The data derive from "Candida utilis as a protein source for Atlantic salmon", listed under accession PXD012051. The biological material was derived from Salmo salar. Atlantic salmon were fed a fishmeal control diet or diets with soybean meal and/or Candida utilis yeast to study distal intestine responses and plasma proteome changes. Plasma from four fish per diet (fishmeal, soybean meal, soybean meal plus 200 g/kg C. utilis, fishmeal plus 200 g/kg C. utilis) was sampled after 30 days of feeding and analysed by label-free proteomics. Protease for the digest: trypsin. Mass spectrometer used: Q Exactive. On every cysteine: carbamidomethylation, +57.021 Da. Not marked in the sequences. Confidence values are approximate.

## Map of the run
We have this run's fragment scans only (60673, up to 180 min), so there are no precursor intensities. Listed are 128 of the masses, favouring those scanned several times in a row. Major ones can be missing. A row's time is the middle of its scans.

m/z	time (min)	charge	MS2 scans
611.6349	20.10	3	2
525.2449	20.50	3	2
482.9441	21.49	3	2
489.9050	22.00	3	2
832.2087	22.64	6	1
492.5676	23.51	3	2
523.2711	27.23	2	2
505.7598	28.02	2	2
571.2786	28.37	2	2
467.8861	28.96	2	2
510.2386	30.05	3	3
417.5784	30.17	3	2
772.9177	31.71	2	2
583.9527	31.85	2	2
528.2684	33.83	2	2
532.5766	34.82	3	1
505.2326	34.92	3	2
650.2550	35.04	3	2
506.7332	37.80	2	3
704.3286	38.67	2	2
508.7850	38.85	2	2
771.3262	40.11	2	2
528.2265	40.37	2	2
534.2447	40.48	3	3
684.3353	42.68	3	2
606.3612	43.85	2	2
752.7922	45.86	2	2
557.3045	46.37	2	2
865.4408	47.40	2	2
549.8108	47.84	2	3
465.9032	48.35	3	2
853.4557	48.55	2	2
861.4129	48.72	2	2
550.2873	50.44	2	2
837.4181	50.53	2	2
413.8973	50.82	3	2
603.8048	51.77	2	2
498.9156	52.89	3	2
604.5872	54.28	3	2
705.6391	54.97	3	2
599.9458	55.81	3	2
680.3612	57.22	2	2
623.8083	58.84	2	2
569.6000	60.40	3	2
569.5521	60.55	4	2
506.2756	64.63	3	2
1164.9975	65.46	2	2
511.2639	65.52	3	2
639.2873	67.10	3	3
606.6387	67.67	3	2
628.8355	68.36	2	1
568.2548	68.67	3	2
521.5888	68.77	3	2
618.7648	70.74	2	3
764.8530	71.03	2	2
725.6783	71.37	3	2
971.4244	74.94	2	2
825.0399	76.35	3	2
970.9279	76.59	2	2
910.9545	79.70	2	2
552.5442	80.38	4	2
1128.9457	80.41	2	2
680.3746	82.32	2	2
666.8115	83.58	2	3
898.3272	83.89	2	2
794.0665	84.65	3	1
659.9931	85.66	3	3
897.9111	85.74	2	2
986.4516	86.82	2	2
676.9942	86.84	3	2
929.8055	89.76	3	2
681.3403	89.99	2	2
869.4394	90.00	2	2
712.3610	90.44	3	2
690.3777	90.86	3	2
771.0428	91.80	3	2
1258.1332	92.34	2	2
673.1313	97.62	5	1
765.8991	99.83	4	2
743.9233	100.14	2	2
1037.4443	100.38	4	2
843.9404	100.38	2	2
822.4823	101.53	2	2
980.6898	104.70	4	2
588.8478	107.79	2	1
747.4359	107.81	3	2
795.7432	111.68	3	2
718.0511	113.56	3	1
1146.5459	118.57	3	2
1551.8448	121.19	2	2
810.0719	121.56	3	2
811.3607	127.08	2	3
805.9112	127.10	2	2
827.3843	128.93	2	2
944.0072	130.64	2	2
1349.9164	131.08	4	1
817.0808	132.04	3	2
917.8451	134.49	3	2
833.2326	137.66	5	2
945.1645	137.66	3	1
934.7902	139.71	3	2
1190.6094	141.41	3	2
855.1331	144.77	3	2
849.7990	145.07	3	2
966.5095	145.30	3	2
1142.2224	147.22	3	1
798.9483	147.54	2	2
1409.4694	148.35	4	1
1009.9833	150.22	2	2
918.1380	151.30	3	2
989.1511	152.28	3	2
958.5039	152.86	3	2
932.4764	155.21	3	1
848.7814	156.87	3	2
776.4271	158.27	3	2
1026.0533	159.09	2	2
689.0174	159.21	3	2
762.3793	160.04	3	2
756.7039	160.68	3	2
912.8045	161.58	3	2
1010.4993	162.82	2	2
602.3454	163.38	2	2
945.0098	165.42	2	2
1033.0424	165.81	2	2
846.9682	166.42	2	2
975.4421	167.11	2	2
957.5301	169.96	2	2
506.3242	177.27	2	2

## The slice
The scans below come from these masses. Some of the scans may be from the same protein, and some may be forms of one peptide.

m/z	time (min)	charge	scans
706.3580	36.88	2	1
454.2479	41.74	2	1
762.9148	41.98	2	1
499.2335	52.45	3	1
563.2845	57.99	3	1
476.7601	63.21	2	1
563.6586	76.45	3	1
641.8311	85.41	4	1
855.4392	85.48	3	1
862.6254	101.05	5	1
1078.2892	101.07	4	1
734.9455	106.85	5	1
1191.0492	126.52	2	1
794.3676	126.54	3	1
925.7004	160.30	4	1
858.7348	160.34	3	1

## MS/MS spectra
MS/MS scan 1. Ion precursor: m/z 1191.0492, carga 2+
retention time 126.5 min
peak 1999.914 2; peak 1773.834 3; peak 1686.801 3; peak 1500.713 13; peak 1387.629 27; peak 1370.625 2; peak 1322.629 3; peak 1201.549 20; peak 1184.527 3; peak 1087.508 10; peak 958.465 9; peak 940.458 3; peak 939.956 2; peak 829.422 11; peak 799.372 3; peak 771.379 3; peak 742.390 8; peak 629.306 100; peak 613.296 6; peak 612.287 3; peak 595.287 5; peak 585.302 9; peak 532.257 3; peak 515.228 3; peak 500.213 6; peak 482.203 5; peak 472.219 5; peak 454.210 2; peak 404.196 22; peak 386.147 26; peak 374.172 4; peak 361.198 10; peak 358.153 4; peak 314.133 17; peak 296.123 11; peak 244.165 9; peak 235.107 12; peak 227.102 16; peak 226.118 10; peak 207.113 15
Proposed peptide: SFFPESWLWNEESLPQCPK (prob. 0.99)
Fragment matches:
peak 1999.914 2 y16; peak 1773.834 3 y14; peak 1686.801 3 y13; peak 1500.713 13 y12; peak 1387.629 27 y11; peak 1370.625 2 n/a; peak 1322.629 3 n/a; peak 1201.549 20 y10; peak 1184.527 3 y10-NH3; peak 1087.508 10 y9; peak 958.465 9 y8; peak 940.458 3 y8-H2O; peak 939.956 2 n/a; peak 829.422 11 y7; peak 799.372 3 int PESWLW; peak 771.379 3 n/a; peak 742.390 8 y6; peak 629.306 100 y5; peak 613.296 6 int PESWL; peak 612.287 3 n/a; peak 595.287 5 n/a; peak 585.302 9 n/a; peak 532.257 3 y4; peak 515.228 3 y4-NH3; peak 500.213 6 int PESW; peak 482.203 5 n/a; peak 472.219 5 n/a; peak 454.210 2 n/a; peak 404.196 22 y3; peak 386.147 26 int PQC; peak 374.172 4 int FPE; peak 361.198 10 n/a; peak 358.153 4 n/a; peak 314.133 17 int PES; peak 296.123 11 int PES-H2O; peak 244.165 9 y2; peak 235.107 12 b2; peak 227.102 16 int PE; peak 226.118 10 int PQ; peak 207.113 15 a2

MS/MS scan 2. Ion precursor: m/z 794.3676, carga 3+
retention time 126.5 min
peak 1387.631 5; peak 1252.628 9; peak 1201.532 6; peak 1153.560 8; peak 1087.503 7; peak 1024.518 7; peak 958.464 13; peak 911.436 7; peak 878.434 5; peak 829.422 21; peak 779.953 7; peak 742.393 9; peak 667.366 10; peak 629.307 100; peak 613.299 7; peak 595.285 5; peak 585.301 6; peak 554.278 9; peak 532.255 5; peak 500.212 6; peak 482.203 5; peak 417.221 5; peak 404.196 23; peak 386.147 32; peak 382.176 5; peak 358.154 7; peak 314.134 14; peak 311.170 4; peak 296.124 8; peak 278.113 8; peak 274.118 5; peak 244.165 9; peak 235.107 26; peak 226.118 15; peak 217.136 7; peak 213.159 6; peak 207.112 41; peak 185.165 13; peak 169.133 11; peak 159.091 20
Same neutral mass as scan 1, in a different charge state and at about the same time. Shared peaks include scan 1's y3, y4, y5, y6, y7, y8, y9 and y11.
Proposed peptide: SFFPESWLWNEESLPQCPK (prob. 0.99)
Fragment matches:
peak 1387.631 5 y11; peak 1252.628 9 n/a; peak 1201.532 6 n/a; peak 1153.560 8 n/a; peak 1087.503 7 y9; peak 1024.518 7 n/a; peak 958.464 13 y8; peak 911.436 7 n/a; peak 878.434 5 n/a; peak 829.422 21 y7; peak 779.953 7 n/a; peak 742.393 9 y6; peak 667.366 10 n/a; peak 629.307 100 y5; peak 613.299 7 int PESWL; peak 595.285 5 n/a; peak 585.301 6 n/a; peak 554.278 9 n/a; peak 532.255 5 y4; peak 500.212 6 int PESW; peak 482.203 5 n/a; peak 417.221 5 n/a; peak 404.196 23 y3; peak 386.147 32 int PQC; peak 382.176 5 b3; peak 358.154 7 n/a; peak 314.134 14 int PES; peak 311.170 4 n/a; peak 296.124 8 int PES-H2O; peak 278.113 8 n/a; peak 274.118 5 int SW; peak 244.165 9 y2; peak 235.107 26 b2; peak 226.118 15 int PQ; peak 217.136 7 n/a; peak 213.159 6 n/a; peak 207.112 41 a2; peak 185.165 13 n/a; peak 169.133 11 n/a; peak 159.091 20 imm(W)

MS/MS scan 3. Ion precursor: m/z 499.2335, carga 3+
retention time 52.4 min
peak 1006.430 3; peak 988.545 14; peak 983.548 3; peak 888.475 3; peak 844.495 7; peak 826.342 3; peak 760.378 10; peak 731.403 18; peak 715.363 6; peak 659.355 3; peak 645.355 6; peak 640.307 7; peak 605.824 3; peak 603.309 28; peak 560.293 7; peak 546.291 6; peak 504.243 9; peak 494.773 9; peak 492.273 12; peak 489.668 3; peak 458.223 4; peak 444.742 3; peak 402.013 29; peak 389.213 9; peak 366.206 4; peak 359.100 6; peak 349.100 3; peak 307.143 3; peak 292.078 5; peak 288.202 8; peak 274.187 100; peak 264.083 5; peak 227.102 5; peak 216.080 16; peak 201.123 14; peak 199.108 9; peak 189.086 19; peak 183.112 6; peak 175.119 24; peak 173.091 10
Proposed peptide: DTCMGSLKVDDVR (prob. 0.99)
Fragment matches:
peak 1006.430 3 n/a; peak 988.545 14 y9; peak 983.548 3 n/a; peak 888.475 3 n/a; peak 844.495 7 y7; peak 826.342 3 n/a; peak 760.378 10 n/a; peak 731.403 18 y6; peak 715.363 6 n/a; peak 659.355 3 n/a; peak 645.355 6 n/a; peak 640.307 7 y11(2+); peak 605.824 3 n/a; peak 603.309 28 y5; peak 560.293 7 y10(2+); peak 546.291 6 n/a; peak 504.243 9 y4; peak 494.773 9 y9(2+); peak 492.273 12 n/a; peak 489.668 3 n/a; peak 458.223 4 int KVDD; peak 444.742 3 n/a; peak 402.013 29 n/a; peak 389.213 9 y3; peak 366.206 4 y6(2+); peak 359.100 6 b3-H2O; peak 349.100 3 int CMG; peak 307.143 3 n/a; peak 292.078 5 int CM; peak 288.202 8 n/a; peak 274.187 100 y2; peak 264.083 5 int CM-CO; peak 227.102 5 n/a; peak 216.080 16 n/a; peak 201.123 14 int SL; peak 199.108 9 n/a; peak 189.086 19 a2; peak 183.112 6 int SL-H2O; peak 175.119 24 y1; peak 173.091 10 n/a

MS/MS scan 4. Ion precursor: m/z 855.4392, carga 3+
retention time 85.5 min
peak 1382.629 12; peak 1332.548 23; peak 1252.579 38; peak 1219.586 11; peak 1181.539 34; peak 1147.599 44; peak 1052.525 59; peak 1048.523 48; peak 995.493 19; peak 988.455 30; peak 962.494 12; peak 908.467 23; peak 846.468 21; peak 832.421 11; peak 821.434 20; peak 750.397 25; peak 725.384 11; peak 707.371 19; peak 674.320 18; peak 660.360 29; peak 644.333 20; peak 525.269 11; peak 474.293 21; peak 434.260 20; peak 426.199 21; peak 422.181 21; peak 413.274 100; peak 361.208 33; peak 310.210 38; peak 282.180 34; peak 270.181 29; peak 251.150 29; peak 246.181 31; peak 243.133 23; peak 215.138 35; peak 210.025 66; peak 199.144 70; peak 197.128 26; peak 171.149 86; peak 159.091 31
Proposed peptide: VVAYYHVDKNEVVSDSVWIDVK (prob. 0.90)
Fragment matches:
peak 1382.629 12 n/a; peak 1332.548 23 n/a; peak 1252.579 38 n/a; peak 1219.586 11 n/a; peak 1181.539 34 n/a; peak 1147.599 44 y10; peak 1052.525 59 n/a; peak 1048.523 48 y9; peak 995.493 19 n/a; peak 988.455 30 n/a; peak 962.494 12 n/a; peak 908.467 23 n/a; peak 846.468 21 y7; peak 832.421 11 n/a; peak 821.434 20 n/a; peak 750.397 25 n/a; peak 725.384 11 n/a; peak 707.371 19 n/a; peak 674.320 18 n/a; peak 660.360 29 n/a; peak 644.333 20 n/a; peak 525.269 11 n/a; peak 474.293 21 y4; peak 434.260 20 n/a; peak 426.199 21 n/a; peak 422.181 21 n/a; peak 413.274 100 n/a; peak 361.208 33 y3; peak 310.210 38 n/a; peak 282.180 34 n/a; peak 270.181 29 b3; peak 251.150 29 n/a; peak 246.181 31 y2; peak 243.133 23 n/a; peak 215.138 35 n/a; peak 210.025 66 n/a; peak 199.144 70 b2; peak 197.128 26 n/a; peak 171.149 86 a2; peak 159.091 31 imm(W)

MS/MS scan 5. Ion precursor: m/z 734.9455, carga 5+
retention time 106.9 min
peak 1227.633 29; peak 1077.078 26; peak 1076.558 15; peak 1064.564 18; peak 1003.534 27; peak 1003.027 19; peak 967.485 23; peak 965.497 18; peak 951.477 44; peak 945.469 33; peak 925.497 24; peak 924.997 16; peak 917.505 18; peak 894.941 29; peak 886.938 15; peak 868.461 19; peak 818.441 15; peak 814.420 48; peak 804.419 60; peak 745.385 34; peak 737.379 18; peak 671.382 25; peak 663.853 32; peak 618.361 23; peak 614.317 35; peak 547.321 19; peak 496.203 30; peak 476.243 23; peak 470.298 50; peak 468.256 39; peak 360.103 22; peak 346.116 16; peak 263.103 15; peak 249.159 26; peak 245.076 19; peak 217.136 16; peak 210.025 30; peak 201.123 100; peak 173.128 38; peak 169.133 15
Proposed peptide: DIKIPEGPDFFDEDYTGNQYVYLHAQFPSHK (prob. 0.90)
Fragment matches:
peak 1227.633 29 y10; peak 1077.078 26 n/a; peak 1076.558 15 n/a; peak 1064.564 18 y9; peak 1003.534 27 n/a; peak 1003.027 19 n/a; peak 967.485 23 n/a; peak 965.497 18 b9; peak 951.477 44 y8; peak 945.469 33 y16(2+); peak 925.497 24 n/a; peak 924.997 16 n/a; peak 917.505 18 n/a; peak 894.941 29 y15(2+); peak 886.938 15 n/a; peak 868.461 19 n/a; peak 818.441 15 n/a; peak 814.420 48 y7; peak 804.419 60 n/a; peak 745.385 34 y12(2+); peak 737.379 18 n/a; peak 671.382 25 n/a; peak 663.853 32 y11(2+); peak 618.361 23 n/a; peak 614.317 35 y10(2+); peak 547.321 19 n/a; peak 496.203 30 int PEGPD; peak 476.243 23 y8(2+); peak 470.298 50 b4; peak 468.256 39 y4; peak 360.103 22 int DED; peak 346.116 16 n/a; peak 263.103 15 int DF; peak 249.159 26 n/a; peak 245.076 19 int DE; peak 217.136 16 n/a; peak 210.025 30 n/a; peak 201.123 100 a2; peak 173.128 38 n/a; peak 169.133 15 n/a

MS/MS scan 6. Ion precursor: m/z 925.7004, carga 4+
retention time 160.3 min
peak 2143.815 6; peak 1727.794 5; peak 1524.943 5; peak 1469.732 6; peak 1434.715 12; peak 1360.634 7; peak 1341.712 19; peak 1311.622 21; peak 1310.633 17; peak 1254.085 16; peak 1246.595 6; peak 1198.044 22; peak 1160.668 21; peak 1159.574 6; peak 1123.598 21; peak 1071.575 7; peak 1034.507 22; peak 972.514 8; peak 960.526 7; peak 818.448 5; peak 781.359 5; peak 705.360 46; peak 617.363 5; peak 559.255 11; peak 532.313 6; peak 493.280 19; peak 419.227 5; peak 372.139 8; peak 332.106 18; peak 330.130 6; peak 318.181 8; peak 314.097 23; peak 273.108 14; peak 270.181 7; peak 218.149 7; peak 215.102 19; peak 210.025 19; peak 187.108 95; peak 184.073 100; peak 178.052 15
Proposed peptide: DVDDTLTAFVLIAMQEAHTFCNGISELPDSMKK with an M+3 precursor (prob. 0.75); alternatively DVDDTLTAFVLIAMQEAHTFCN[Deamidated]GISELPDSMKK with an M+2 precursor (prob. 0.15)
Fragment matches, assuming the first:
peak 2143.815 6 n/a; peak 1727.794 5 n/a; peak 1524.943 5 n/a; peak 1469.732 6 n/a; peak 1434.715 12 n/a; peak 1360.634 7 n/a; peak 1341.712 19 n/a; peak 1311.622 21 n/a; peak 1310.633 17 y23(2+); peak 1254.085 16 y22(2+); peak 1246.595 6 n/a; peak 1198.044 22 n/a; peak 1160.668 21 n/a; peak 1159.574 6 n/a; peak 1123.598 21 n/a; peak 1071.575 7 n/a; peak 1034.507 22 y9; peak 972.514 8 n/a; peak 960.526 7 n/a; peak 818.448 5 y7; peak 781.359 5 n/a; peak 705.360 46 y6; peak 617.363 5 n/a; peak 559.255 11 int PDSMK; peak 532.313 6 n/a; peak 493.280 19 y4; peak 419.227 5 int TAFV; peak 372.139 8 n/a; peak 332.106 18 int DDT; peak 330.130 6 b3; peak 318.181 8 int AFV; peak 314.097 23 int DDT-H2O; peak 273.108 14 n/a; peak 270.181 7 n/a; peak 218.149 7 n/a; peak 215.102 19 b2; peak 210.025 19 n/a; peak 187.108 95 a2; peak 184.073 100 n/a; peak 178.052 15 n/a

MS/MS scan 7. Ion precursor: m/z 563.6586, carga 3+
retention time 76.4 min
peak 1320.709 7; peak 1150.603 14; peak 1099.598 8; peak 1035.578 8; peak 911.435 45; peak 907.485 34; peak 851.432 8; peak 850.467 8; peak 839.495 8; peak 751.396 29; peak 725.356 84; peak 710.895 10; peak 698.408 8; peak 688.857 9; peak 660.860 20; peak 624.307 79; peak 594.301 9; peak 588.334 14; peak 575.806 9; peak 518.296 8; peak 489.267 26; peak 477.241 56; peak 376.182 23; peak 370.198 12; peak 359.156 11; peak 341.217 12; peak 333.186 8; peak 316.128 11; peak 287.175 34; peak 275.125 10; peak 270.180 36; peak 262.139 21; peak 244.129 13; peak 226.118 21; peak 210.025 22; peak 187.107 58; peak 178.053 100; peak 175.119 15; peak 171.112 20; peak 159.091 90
Proposed peptide: VGLVAVDKGVYVLNDK (prob. 0.99)
Fragment matches:
peak 1320.709 7 y12; peak 1150.603 14 y10; peak 1099.598 8 n/a; peak 1035.578 8 y9; peak 911.435 45 n/a; peak 907.485 34 y8; peak 851.432 8 n/a; peak 850.467 8 y7; peak 839.495 8 b9; peak 751.396 29 y6; peak 725.356 84 n/a; peak 710.895 10 n/a; peak 698.408 8 n/a; peak 688.857 9 n/a; peak 660.860 20 y12(2+); peak 624.307 79 n/a; peak 594.301 9 n/a; peak 588.334 14 y5; peak 575.806 9 y10(2+); peak 518.296 8 y9(2+); peak 489.267 26 y4; peak 477.241 56 n/a; peak 376.182 23 y3; peak 370.198 12 n/a; peak 359.156 11 y3-NH3; peak 341.217 12 int GLVA; peak 333.186 8 n/a; peak 316.128 11 n/a; peak 287.175 34 n/a; peak 275.125 10 n/a; peak 270.180 36 b3; peak 262.139 21 y2; peak 244.129 13 y2-H2O; peak 226.118 21 n/a; peak 210.025 22 n/a; peak 187.107 58 n/a; peak 178.053 100 n/a; peak 175.119 15 n/a; peak 171.112 20 n/a; peak 159.091 90 n/a

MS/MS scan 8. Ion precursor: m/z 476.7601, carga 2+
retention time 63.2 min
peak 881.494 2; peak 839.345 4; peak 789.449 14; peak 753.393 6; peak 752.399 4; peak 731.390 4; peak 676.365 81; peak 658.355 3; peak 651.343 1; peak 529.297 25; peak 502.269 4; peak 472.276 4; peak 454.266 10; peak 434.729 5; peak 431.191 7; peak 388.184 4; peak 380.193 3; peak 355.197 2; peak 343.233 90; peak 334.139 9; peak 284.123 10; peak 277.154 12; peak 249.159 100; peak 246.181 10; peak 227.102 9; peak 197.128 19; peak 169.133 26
Proposed peptide: YLFGEPVK (prob. 0.99)
Fragment matches:
peak 881.494 2 n/a; peak 839.345 4 n/a; peak 789.449 14 y7; peak 753.393 6 n/a; peak 752.399 4 n/a; peak 731.390 4 n/a; peak 676.365 81 y6; peak 658.355 3 y6-H2O; peak 651.343 1 n/a; peak 529.297 25 y5; peak 502.269 4 n/a; peak 472.276 4 y4; peak 454.266 10 y4-H2O; peak 434.729 5 n/a; peak 431.191 7 int FGEP; peak 388.184 4 n/a; peak 380.193 3 n/a; peak 355.197 2 n/a; peak 343.233 90 y3; peak 334.139 9 int FGE; peak 284.123 10 int GEP; peak 277.154 12 b2; peak 249.159 100 a2; peak 246.181 10 y2; peak 227.102 9 int EP; peak 197.128 19 int PV; peak 169.133 26 int PV-CO

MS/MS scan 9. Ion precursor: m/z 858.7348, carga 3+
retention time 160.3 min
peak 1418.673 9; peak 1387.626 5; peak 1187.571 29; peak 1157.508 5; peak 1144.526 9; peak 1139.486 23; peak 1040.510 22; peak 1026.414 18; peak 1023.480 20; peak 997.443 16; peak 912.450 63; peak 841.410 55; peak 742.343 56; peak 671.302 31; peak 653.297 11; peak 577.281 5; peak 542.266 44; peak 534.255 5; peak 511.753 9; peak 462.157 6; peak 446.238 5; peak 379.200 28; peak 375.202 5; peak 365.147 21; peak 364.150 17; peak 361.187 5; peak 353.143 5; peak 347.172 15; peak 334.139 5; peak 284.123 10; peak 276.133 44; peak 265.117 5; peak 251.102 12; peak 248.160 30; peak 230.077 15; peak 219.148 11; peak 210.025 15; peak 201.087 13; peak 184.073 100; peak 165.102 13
Proposed peptide: GGDYSYTQATIMVFQAVAEYMTK (prob. 0.99)
Fragment matches:
peak 1418.673 9 n/a; peak 1387.626 5 b13; peak 1187.571 29 y10; peak 1157.508 5 b11; peak 1144.526 9 n/a; peak 1139.486 23 b11-H2O; peak 1040.510 22 y9; peak 1026.414 18 b10-H2O; peak 1023.480 20 y9-NH3; peak 997.443 16 n/a; peak 912.450 63 y8; peak 841.410 55 y7; peak 742.343 56 y6; peak 671.302 31 y5; peak 653.297 11 y5-H2O; peak 577.281 5 n/a; peak 542.266 44 y4; peak 534.255 5 n/a; peak 511.753 9 y9-H2O(2+); peak 462.157 6 b5-H2O; peak 446.238 5 int VFQA; peak 379.200 28 y3; peak 375.202 5 int VFQ; peak 365.147 21 n/a; peak 364.150 17 int AEY; peak 361.187 5 y3-H2O; peak 353.143 5 n/a; peak 347.172 15 int FQA; peak 334.139 5 n/a; peak 284.123 10 n/a; peak 276.133 44 int FQ; peak 265.117 5 int YT; peak 251.102 12 int YS; peak 248.160 30 y2; peak 230.077 15 b3; peak 219.148 11 n/a; peak 210.025 15 n/a; peak 201.087 13 int AE; peak 184.073 100 n/a; peak 165.102 13 n/a

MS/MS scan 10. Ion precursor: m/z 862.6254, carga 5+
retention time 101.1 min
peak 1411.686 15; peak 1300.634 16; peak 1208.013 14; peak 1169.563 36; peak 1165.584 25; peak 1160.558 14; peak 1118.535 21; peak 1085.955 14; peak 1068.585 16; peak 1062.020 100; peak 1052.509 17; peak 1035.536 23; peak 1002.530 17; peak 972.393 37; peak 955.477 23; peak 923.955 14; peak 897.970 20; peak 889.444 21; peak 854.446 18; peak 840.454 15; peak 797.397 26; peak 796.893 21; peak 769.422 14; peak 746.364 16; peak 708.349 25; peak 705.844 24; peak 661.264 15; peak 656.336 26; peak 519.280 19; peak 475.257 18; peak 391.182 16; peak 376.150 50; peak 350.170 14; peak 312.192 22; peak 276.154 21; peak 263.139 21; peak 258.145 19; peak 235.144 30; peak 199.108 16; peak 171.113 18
Proposed peptide: TPLYFKPGMPYDISVYVTN[Deamidated]PDDSPAKDIDVEALHKDEK (prob. 0.55); alternatively TPLYFKPGMPYDISVYVTNPDDSPAKDIDVEALHKDEK with an M+1 precursor (prob. 0.35)
Fragment matches, assuming the first:
peak 1411.686 15 y12; peak 1300.634 16 y23(2+); peak 1208.013 14 n/a; peak 1169.563 36 y21(2+); peak 1165.584 25 y10-H2O; peak 1160.558 14 y21-H2O(2+); peak 1118.535 21 n/a; peak 1085.955 14 n/a; peak 1068.585 16 y9; peak 1062.020 100 n/a; peak 1052.509 17 y19-H2O(2+); peak 1035.536 23 b9; peak 1002.530 17 n/a; peak 972.393 37 n/a; peak 955.477 23 y17(2+); peak 923.955 14 n/a; peak 897.970 20 y16(2+); peak 889.444 21 y16-NH3(2+); peak 854.446 18 y15(2+); peak 840.454 15 y7; peak 797.397 26 b14-NH3(2+); peak 796.893 21 b14-H2O(2+); peak 769.422 14 y6; peak 746.364 16 y20(3+); peak 708.349 25 n/a; peak 705.844 24 b12(2+); peak 661.264 15 int PGMPYD; peak 656.336 26 y5; peak 519.280 19 y4; peak 475.257 18 b4; peak 391.182 16 y3; peak 376.150 50 int PYD; peak 350.170 14 int SVY; peak 312.192 22 b3; peak 276.154 21 y2; peak 263.139 21 int VY; peak 258.145 19 y2-H2O; peak 235.144 30 int VY-CO; peak 199.108 16 b2; peak 171.113 18 a2

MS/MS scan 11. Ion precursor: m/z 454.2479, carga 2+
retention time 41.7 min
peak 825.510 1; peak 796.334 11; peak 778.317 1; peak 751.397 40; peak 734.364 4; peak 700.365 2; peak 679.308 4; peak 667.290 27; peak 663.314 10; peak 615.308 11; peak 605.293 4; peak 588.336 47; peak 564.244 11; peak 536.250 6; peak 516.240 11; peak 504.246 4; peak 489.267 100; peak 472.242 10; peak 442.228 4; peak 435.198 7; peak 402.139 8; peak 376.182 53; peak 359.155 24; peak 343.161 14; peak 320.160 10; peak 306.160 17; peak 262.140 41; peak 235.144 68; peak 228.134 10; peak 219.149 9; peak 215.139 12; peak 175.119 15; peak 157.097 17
Relative to scan 7, this peptide measures about 781.47 Da lighter. Recurring here: scan 7's y2, y3, y4, y5 and y6.
Proposed peptide: GVYVLNDK (prob. 0.99)
Fragment matches:
peak 825.510 1 n/a; peak 796.334 11 n/a; peak 778.317 1 n/a; peak 751.397 40 y6; peak 734.364 4 y6-NH3; peak 700.365 2 n/a; peak 679.308 4 n/a; peak 667.290 27 n/a; peak 663.314 10 n/a; peak 615.308 11 n/a; peak 605.293 4 n/a; peak 588.336 47 y5; peak 564.244 11 n/a; peak 536.250 6 n/a; peak 516.240 11 n/a; peak 504.246 4 n/a; peak 489.267 100 y4; peak 472.242 10 y4-NH3; peak 442.228 4 int VLND; peak 435.198 7 n/a; peak 402.139 8 n/a; peak 376.182 53 y3; peak 359.155 24 y3-NH3; peak 343.161 14 int LND; peak 320.160 10 b3; peak 306.160 17 n/a; peak 262.140 41 y2; peak 235.144 68 n/a; peak 228.134 10 int LN; peak 219.149 9 n/a; peak 215.139 12 n/a; peak 175.119 15 n/a; peak 157.097 17 b2
Looks chimeric with: LEMTEMR, charge 2, m/z 455.21; its peaks: y1 175.12, y2 306.16, y3 435.20, y4 536.25, y5 667.29, y6 796.33

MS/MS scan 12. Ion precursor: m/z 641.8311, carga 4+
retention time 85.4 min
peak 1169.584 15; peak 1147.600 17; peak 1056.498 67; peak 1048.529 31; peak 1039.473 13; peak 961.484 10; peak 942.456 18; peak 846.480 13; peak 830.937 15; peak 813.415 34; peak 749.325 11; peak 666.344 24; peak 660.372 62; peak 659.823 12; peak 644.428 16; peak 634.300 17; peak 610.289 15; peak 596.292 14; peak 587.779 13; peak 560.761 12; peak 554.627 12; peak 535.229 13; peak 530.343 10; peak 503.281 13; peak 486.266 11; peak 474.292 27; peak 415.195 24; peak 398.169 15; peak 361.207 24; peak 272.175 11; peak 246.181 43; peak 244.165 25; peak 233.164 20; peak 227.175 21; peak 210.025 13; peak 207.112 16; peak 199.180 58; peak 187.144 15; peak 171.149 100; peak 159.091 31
Same neutral mass as scan 4, in a different charge state and at about the same time. Shared peaks include that scan's y2, y3, y4, y7, y9 and y10.
Proposed peptide: VVAYYHVDKNEVVSDSVWIDVK (prob. 0.90)
Fragment matches:
peak 1169.584 15 n/a; peak 1147.600 17 y10; peak 1056.498 67 n/a; peak 1048.529 31 y9; peak 1039.473 13 n/a; peak 961.484 10 n/a; peak 942.456 18 n/a; peak 846.480 13 y7; peak 830.937 15 n/a; peak 813.415 34 n/a; peak 749.325 11 n/a; peak 666.344 24 n/a; peak 660.372 62 y5; peak 659.823 12 b11(2+); peak 644.428 16 n/a; peak 634.300 17 n/a; peak 610.289 15 n/a; peak 596.292 14 n/a; peak 587.779 13 n/a; peak 560.761 12 n/a; peak 554.627 12 n/a; peak 535.229 13 int AYYH; peak 530.343 10 n/a; peak 503.281 13 n/a; peak 486.266 11 int SVWI; peak 474.292 27 y4; peak 415.195 24 int WID; peak 398.169 15 int AYY; peak 361.207 24 y3; peak 272.175 11 n/a; peak 246.181 43 y2; peak 244.165 25 n/a; peak 233.164 20 n/a; peak 227.175 21 n/a; peak 210.025 13 n/a; peak 207.112 16 n/a; peak 199.180 58 n/a; peak 187.144 15 n/a; peak 171.149 100 a2; peak 159.091 31 imm(W)

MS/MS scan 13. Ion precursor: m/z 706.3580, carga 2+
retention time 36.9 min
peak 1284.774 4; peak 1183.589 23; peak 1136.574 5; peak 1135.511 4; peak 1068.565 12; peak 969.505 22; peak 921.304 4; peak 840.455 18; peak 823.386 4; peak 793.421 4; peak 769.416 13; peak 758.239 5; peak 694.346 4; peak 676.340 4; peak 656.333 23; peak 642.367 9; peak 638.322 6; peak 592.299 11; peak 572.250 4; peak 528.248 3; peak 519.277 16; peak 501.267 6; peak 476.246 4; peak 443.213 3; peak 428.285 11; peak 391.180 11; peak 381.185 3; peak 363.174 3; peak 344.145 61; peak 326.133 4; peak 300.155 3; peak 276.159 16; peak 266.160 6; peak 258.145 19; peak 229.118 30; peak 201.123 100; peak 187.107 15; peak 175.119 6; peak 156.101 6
Proposed peptide: DIDVEALHKDEK (prob. 0.99)
Fragment matches:
peak 1284.774 4 n/a; peak 1183.589 23 y10; peak 1136.574 5 n/a; peak 1135.511 4 n/a; peak 1068.565 12 y9; peak 969.505 22 y8; peak 921.304 4 n/a; peak 840.455 18 y7; peak 823.386 4 n/a; peak 793.421 4 n/a; peak 769.416 13 y6; peak 758.239 5 n/a; peak 694.346 4 n/a; peak 676.340 4 n/a; peak 656.333 23 y5; peak 642.367 9 n/a; peak 638.322 6 y5-H2O; peak 592.299 11 y10(2+); peak 572.250 4 b5; peak 528.248 3 n/a; peak 519.277 16 y4; peak 501.267 6 y4-H2O; peak 476.246 4 y8-H2O(2+); peak 443.213 3 b4; peak 428.285 11 n/a; peak 391.180 11 y3; peak 381.185 3 int HKD; peak 363.174 3 n/a; peak 344.145 61 b3; peak 326.133 4 b3-H2O; peak 300.155 3 int VEA; peak 276.159 16 y2; peak 266.160 6 int HK; peak 258.145 19 y2-H2O; peak 229.118 30 b2; peak 201.123 100 a2; peak 187.107 15 n/a; peak 175.119 6 n/a; peak 156.101 6 n/a

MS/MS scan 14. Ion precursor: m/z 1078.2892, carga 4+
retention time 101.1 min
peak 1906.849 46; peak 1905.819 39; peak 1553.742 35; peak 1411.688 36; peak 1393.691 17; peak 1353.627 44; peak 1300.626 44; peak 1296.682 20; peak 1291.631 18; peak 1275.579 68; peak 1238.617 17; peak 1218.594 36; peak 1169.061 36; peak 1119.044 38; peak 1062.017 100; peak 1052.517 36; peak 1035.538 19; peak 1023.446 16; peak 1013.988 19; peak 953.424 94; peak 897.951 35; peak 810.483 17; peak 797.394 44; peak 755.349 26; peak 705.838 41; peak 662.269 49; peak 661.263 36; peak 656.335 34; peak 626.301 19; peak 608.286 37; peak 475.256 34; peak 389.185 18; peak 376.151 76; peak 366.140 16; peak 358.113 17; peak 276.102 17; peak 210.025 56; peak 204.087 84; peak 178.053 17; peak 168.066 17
Proposed peptide: TPLYFKPGMPYDISVYVTNPDDSPAKDIDVEALHKDEK with an M+2 precursor (prob. 0.60); alternatively something else (prob. 0.40)
Fragment matches:
peak 1906.849 46 n/a; peak 1905.819 39 n/a; peak 1553.742 35 n/a; peak 1411.688 36 y12; peak 1393.691 17 y12-H2O; peak 1353.627 44 n/a; peak 1300.626 44 n/a; peak 1296.682 20 y11; peak 1291.631 18 y23-NH3(2+); peak 1275.579 68 n/a; peak 1238.617 17 n/a; peak 1218.594 36 y22(2+); peak 1169.061 36 y21(2+); peak 1119.044 38 n/a; peak 1062.017 100 n/a; peak 1052.517 36 y19-H2O(2+); peak 1035.538 19 b9; peak 1023.446 16 n/a; peak 1013.988 19 n/a; peak 953.424 94 n/a; peak 897.951 35 y16(2+); peak 810.483 17 n/a; peak 797.394 44 b14-NH3(2+); peak 755.349 26 n/a; peak 705.838 41 b12(2+); peak 662.269 49 int PGMPYD isotope; peak 661.263 36 int PGMPYD; peak 656.335 34 y5; peak 626.301 19 n/a; peak 608.286 37 n/a; peak 475.256 34 b4; peak 389.185 18 n/a; peak 376.151 76 int PYD; peak 366.140 16 n/a; peak 358.113 17 n/a; peak 276.102 17 n/a; peak 210.025 56 n/a; peak 204.087 84 n/a; peak 178.053 17 n/a; peak 168.066 17 n/a

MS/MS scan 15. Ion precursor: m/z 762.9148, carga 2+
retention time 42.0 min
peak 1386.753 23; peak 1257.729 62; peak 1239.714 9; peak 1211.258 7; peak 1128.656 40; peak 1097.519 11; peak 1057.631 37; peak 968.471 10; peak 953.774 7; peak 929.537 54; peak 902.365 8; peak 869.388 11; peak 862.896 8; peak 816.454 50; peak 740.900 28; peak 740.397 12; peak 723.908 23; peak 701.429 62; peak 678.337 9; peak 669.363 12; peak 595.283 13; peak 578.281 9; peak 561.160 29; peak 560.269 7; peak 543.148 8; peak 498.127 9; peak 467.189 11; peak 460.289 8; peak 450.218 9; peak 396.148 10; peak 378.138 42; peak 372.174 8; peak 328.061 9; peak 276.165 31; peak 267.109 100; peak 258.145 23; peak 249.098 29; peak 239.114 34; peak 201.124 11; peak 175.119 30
Proposed peptide: HEEAKIDQLTLAR with an M+1 precursor (prob. 0.99)
Fragment matches:
peak 1386.753 23 y12; peak 1257.729 62 y11; peak 1239.714 9 y11-H2O; peak 1211.258 7 n/a; peak 1128.656 40 y10; peak 1097.519 11 n/a; peak 1057.631 37 y9; peak 968.471 10 n/a; peak 953.774 7 n/a; peak 929.537 54 y8; peak 902.365 8 n/a; peak 869.388 11 n/a; peak 862.896 8 n/a; peak 816.454 50 y7; peak 740.900 28 n/a; peak 740.397 12 n/a; peak 723.908 23 n/a; peak 701.429 62 y6; peak 678.337 9 n/a; peak 669.363 12 n/a; peak 595.283 13 b5; peak 578.281 9 n/a; peak 561.160 29 n/a; peak 560.269 7 n/a; peak 543.148 8 n/a; peak 498.127 9 n/a; peak 467.189 11 b4; peak 460.289 8 y4; peak 450.218 9 n/a; peak 396.148 10 b3; peak 378.138 42 b3-H2O; peak 372.174 8 n/a; peak 328.061 9 n/a; peak 276.165 31 n/a; peak 267.109 100 b2; peak 258.145 23 n/a; peak 249.098 29 b2-H2O; peak 239.114 34 a2; peak 201.124 11 n/a; peak 175.119 30 y1

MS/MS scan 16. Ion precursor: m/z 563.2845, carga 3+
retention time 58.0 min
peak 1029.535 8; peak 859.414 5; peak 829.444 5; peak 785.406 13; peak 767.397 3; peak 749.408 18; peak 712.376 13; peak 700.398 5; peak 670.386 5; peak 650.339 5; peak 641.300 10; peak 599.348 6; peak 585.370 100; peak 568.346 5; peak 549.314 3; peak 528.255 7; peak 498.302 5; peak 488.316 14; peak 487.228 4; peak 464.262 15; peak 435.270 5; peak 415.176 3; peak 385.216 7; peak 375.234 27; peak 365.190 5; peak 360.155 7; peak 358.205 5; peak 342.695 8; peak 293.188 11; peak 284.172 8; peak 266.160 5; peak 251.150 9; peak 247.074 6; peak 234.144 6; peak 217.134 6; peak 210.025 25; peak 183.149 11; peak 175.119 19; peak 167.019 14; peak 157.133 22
Proposed peptide: AILHNYM[Oxidation]EDPITVR (prob. 0.99)
Fragment matches:
peak 1029.535 8 n/a; peak 859.414 5 b7; peak 829.444 5 y7; peak 785.406 13 n/a; peak 767.397 3 n/a; peak 749.408 18 n/a; peak 712.376 13 b6; peak 700.398 5 y6; peak 670.386 5 n/a; peak 650.339 5 n/a; peak 641.300 10 n/a; peak 599.348 6 n/a; peak 585.370 100 y5; peak 568.346 5 y5-NH3; peak 549.314 3 b5; peak 528.255 7 int LHNY; peak 498.302 5 n/a; peak 488.316 14 y4; peak 487.228 4 n/a; peak 464.262 15 n/a; peak 435.270 5 b4; peak 415.176 3 n/a; peak 385.216 7 n/a; peak 375.234 27 y3; peak 365.190 5 int LHN; peak 360.155 7 n/a; peak 358.205 5 y3-NH3; peak 342.695 8 n/a; peak 293.188 11 y5(2+); peak 284.172 8 n/a; peak 266.160 5 n/a; peak 251.150 9 int LH; peak 247.074 6 n/a; peak 234.144 6 n/a; peak 217.134 6 n/a; peak 210.025 25 n/a; peak 183.149 11 n/a; peak 175.119 19 y1; peak 167.019 14 n/a; peak 157.133 22 a2

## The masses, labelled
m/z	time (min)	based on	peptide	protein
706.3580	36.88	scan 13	DIDVEALHKDEK	LOW QUALITY PROTEIN: complement C3 (A0A1S3PMF1)
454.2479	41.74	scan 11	GVYVLNDK	LOW QUALITY PROTEIN: complement C3 (A0A1S3PMF1)
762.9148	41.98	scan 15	HEEAKIDQLTLAR with an M+1 precursor	LOW QUALITY PROTEIN: complement C3 (A0A1S3PMF1)
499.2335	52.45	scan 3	DTCMGSLKVDDVR	LOW QUALITY PROTEIN: complement C3 (A0A1S3PMF1)
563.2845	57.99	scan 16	AILHNYM[Oxidation]EDPITVR	LOW QUALITY PROTEIN: complement C3 (A0A1S3PMF1)
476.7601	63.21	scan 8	YLFGEPVK	LOW QUALITY PROTEIN: complement C3 (A0A1S3PMF1)
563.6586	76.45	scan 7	VGLVAVDKGVYVLNDK	LOW QUALITY PROTEIN: complement C3 (A0A1S3PMF1)
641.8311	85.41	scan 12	VVAYYHVDKNEVVSDSVWIDVK	LOW QUALITY PROTEIN: complement C3 (A0A1S3PMF1)
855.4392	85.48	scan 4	VVAYYHVDKNEVVSDSVWIDVK	LOW QUALITY PROTEIN: complement C3 (A0A1S3PMF1)
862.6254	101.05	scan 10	TPLYFKPGMPYDISVYVTN[Deamidated]PDDSPAKDIDVEALHKDEK (uncertain)	LOW QUALITY PROTEIN: complement C3 (A0A1S3PMF1)
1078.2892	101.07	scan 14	TPLYFKPGMPYDISVYVTNPDDSPAKDIDVEALHKDEK with an M+2 precursor (uncertain)	LOW QUALITY PROTEIN: complement C3 (A0A1S3PMF1), if the peptide is right
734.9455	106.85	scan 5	DIKIPEGPDFFDEDYTGNQYVYLHAQFPSHK	LOW QUALITY PROTEIN: complement C3 (A0A1S3PMF1)
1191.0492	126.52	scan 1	SFFPESWLWNEESLPQCPK	LOW QUALITY PROTEIN: complement C3 (A0A1S3PMF1)
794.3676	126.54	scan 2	SFFPESWLWNEESLPQCPK	LOW QUALITY PROTEIN: complement C3 (A0A1S3PMF1)
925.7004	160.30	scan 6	DVDDTLTAFVLIAMQEAHTFCNGISELPDSMKK with an M+3 precursor (uncertain)	LOW QUALITY PROTEIN: complement C3 (A0A1S3PMF1)
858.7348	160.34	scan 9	GGDYSYTQATIMVFQAVAEYMTK	LOW QUALITY PROTEIN: complement C3 (A0A1S3PMF1)

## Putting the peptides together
- Scans 1, 2, 3, 4, 5, 6, 7, 8, 9, 10, 11, 12, 13, 15 and 16: 13 peptides of LOW QUALITY PROTEIN: complement C3 (LOC106586139, A0A1S3PMF1). These scans cover residues 87-117, 257-264, 356-393, 528-562, 585-600, 724-736, 754-772, 838-851, 1123-1155 and 1250-1272 of its 1649 residues. Scan 14 may belong here too.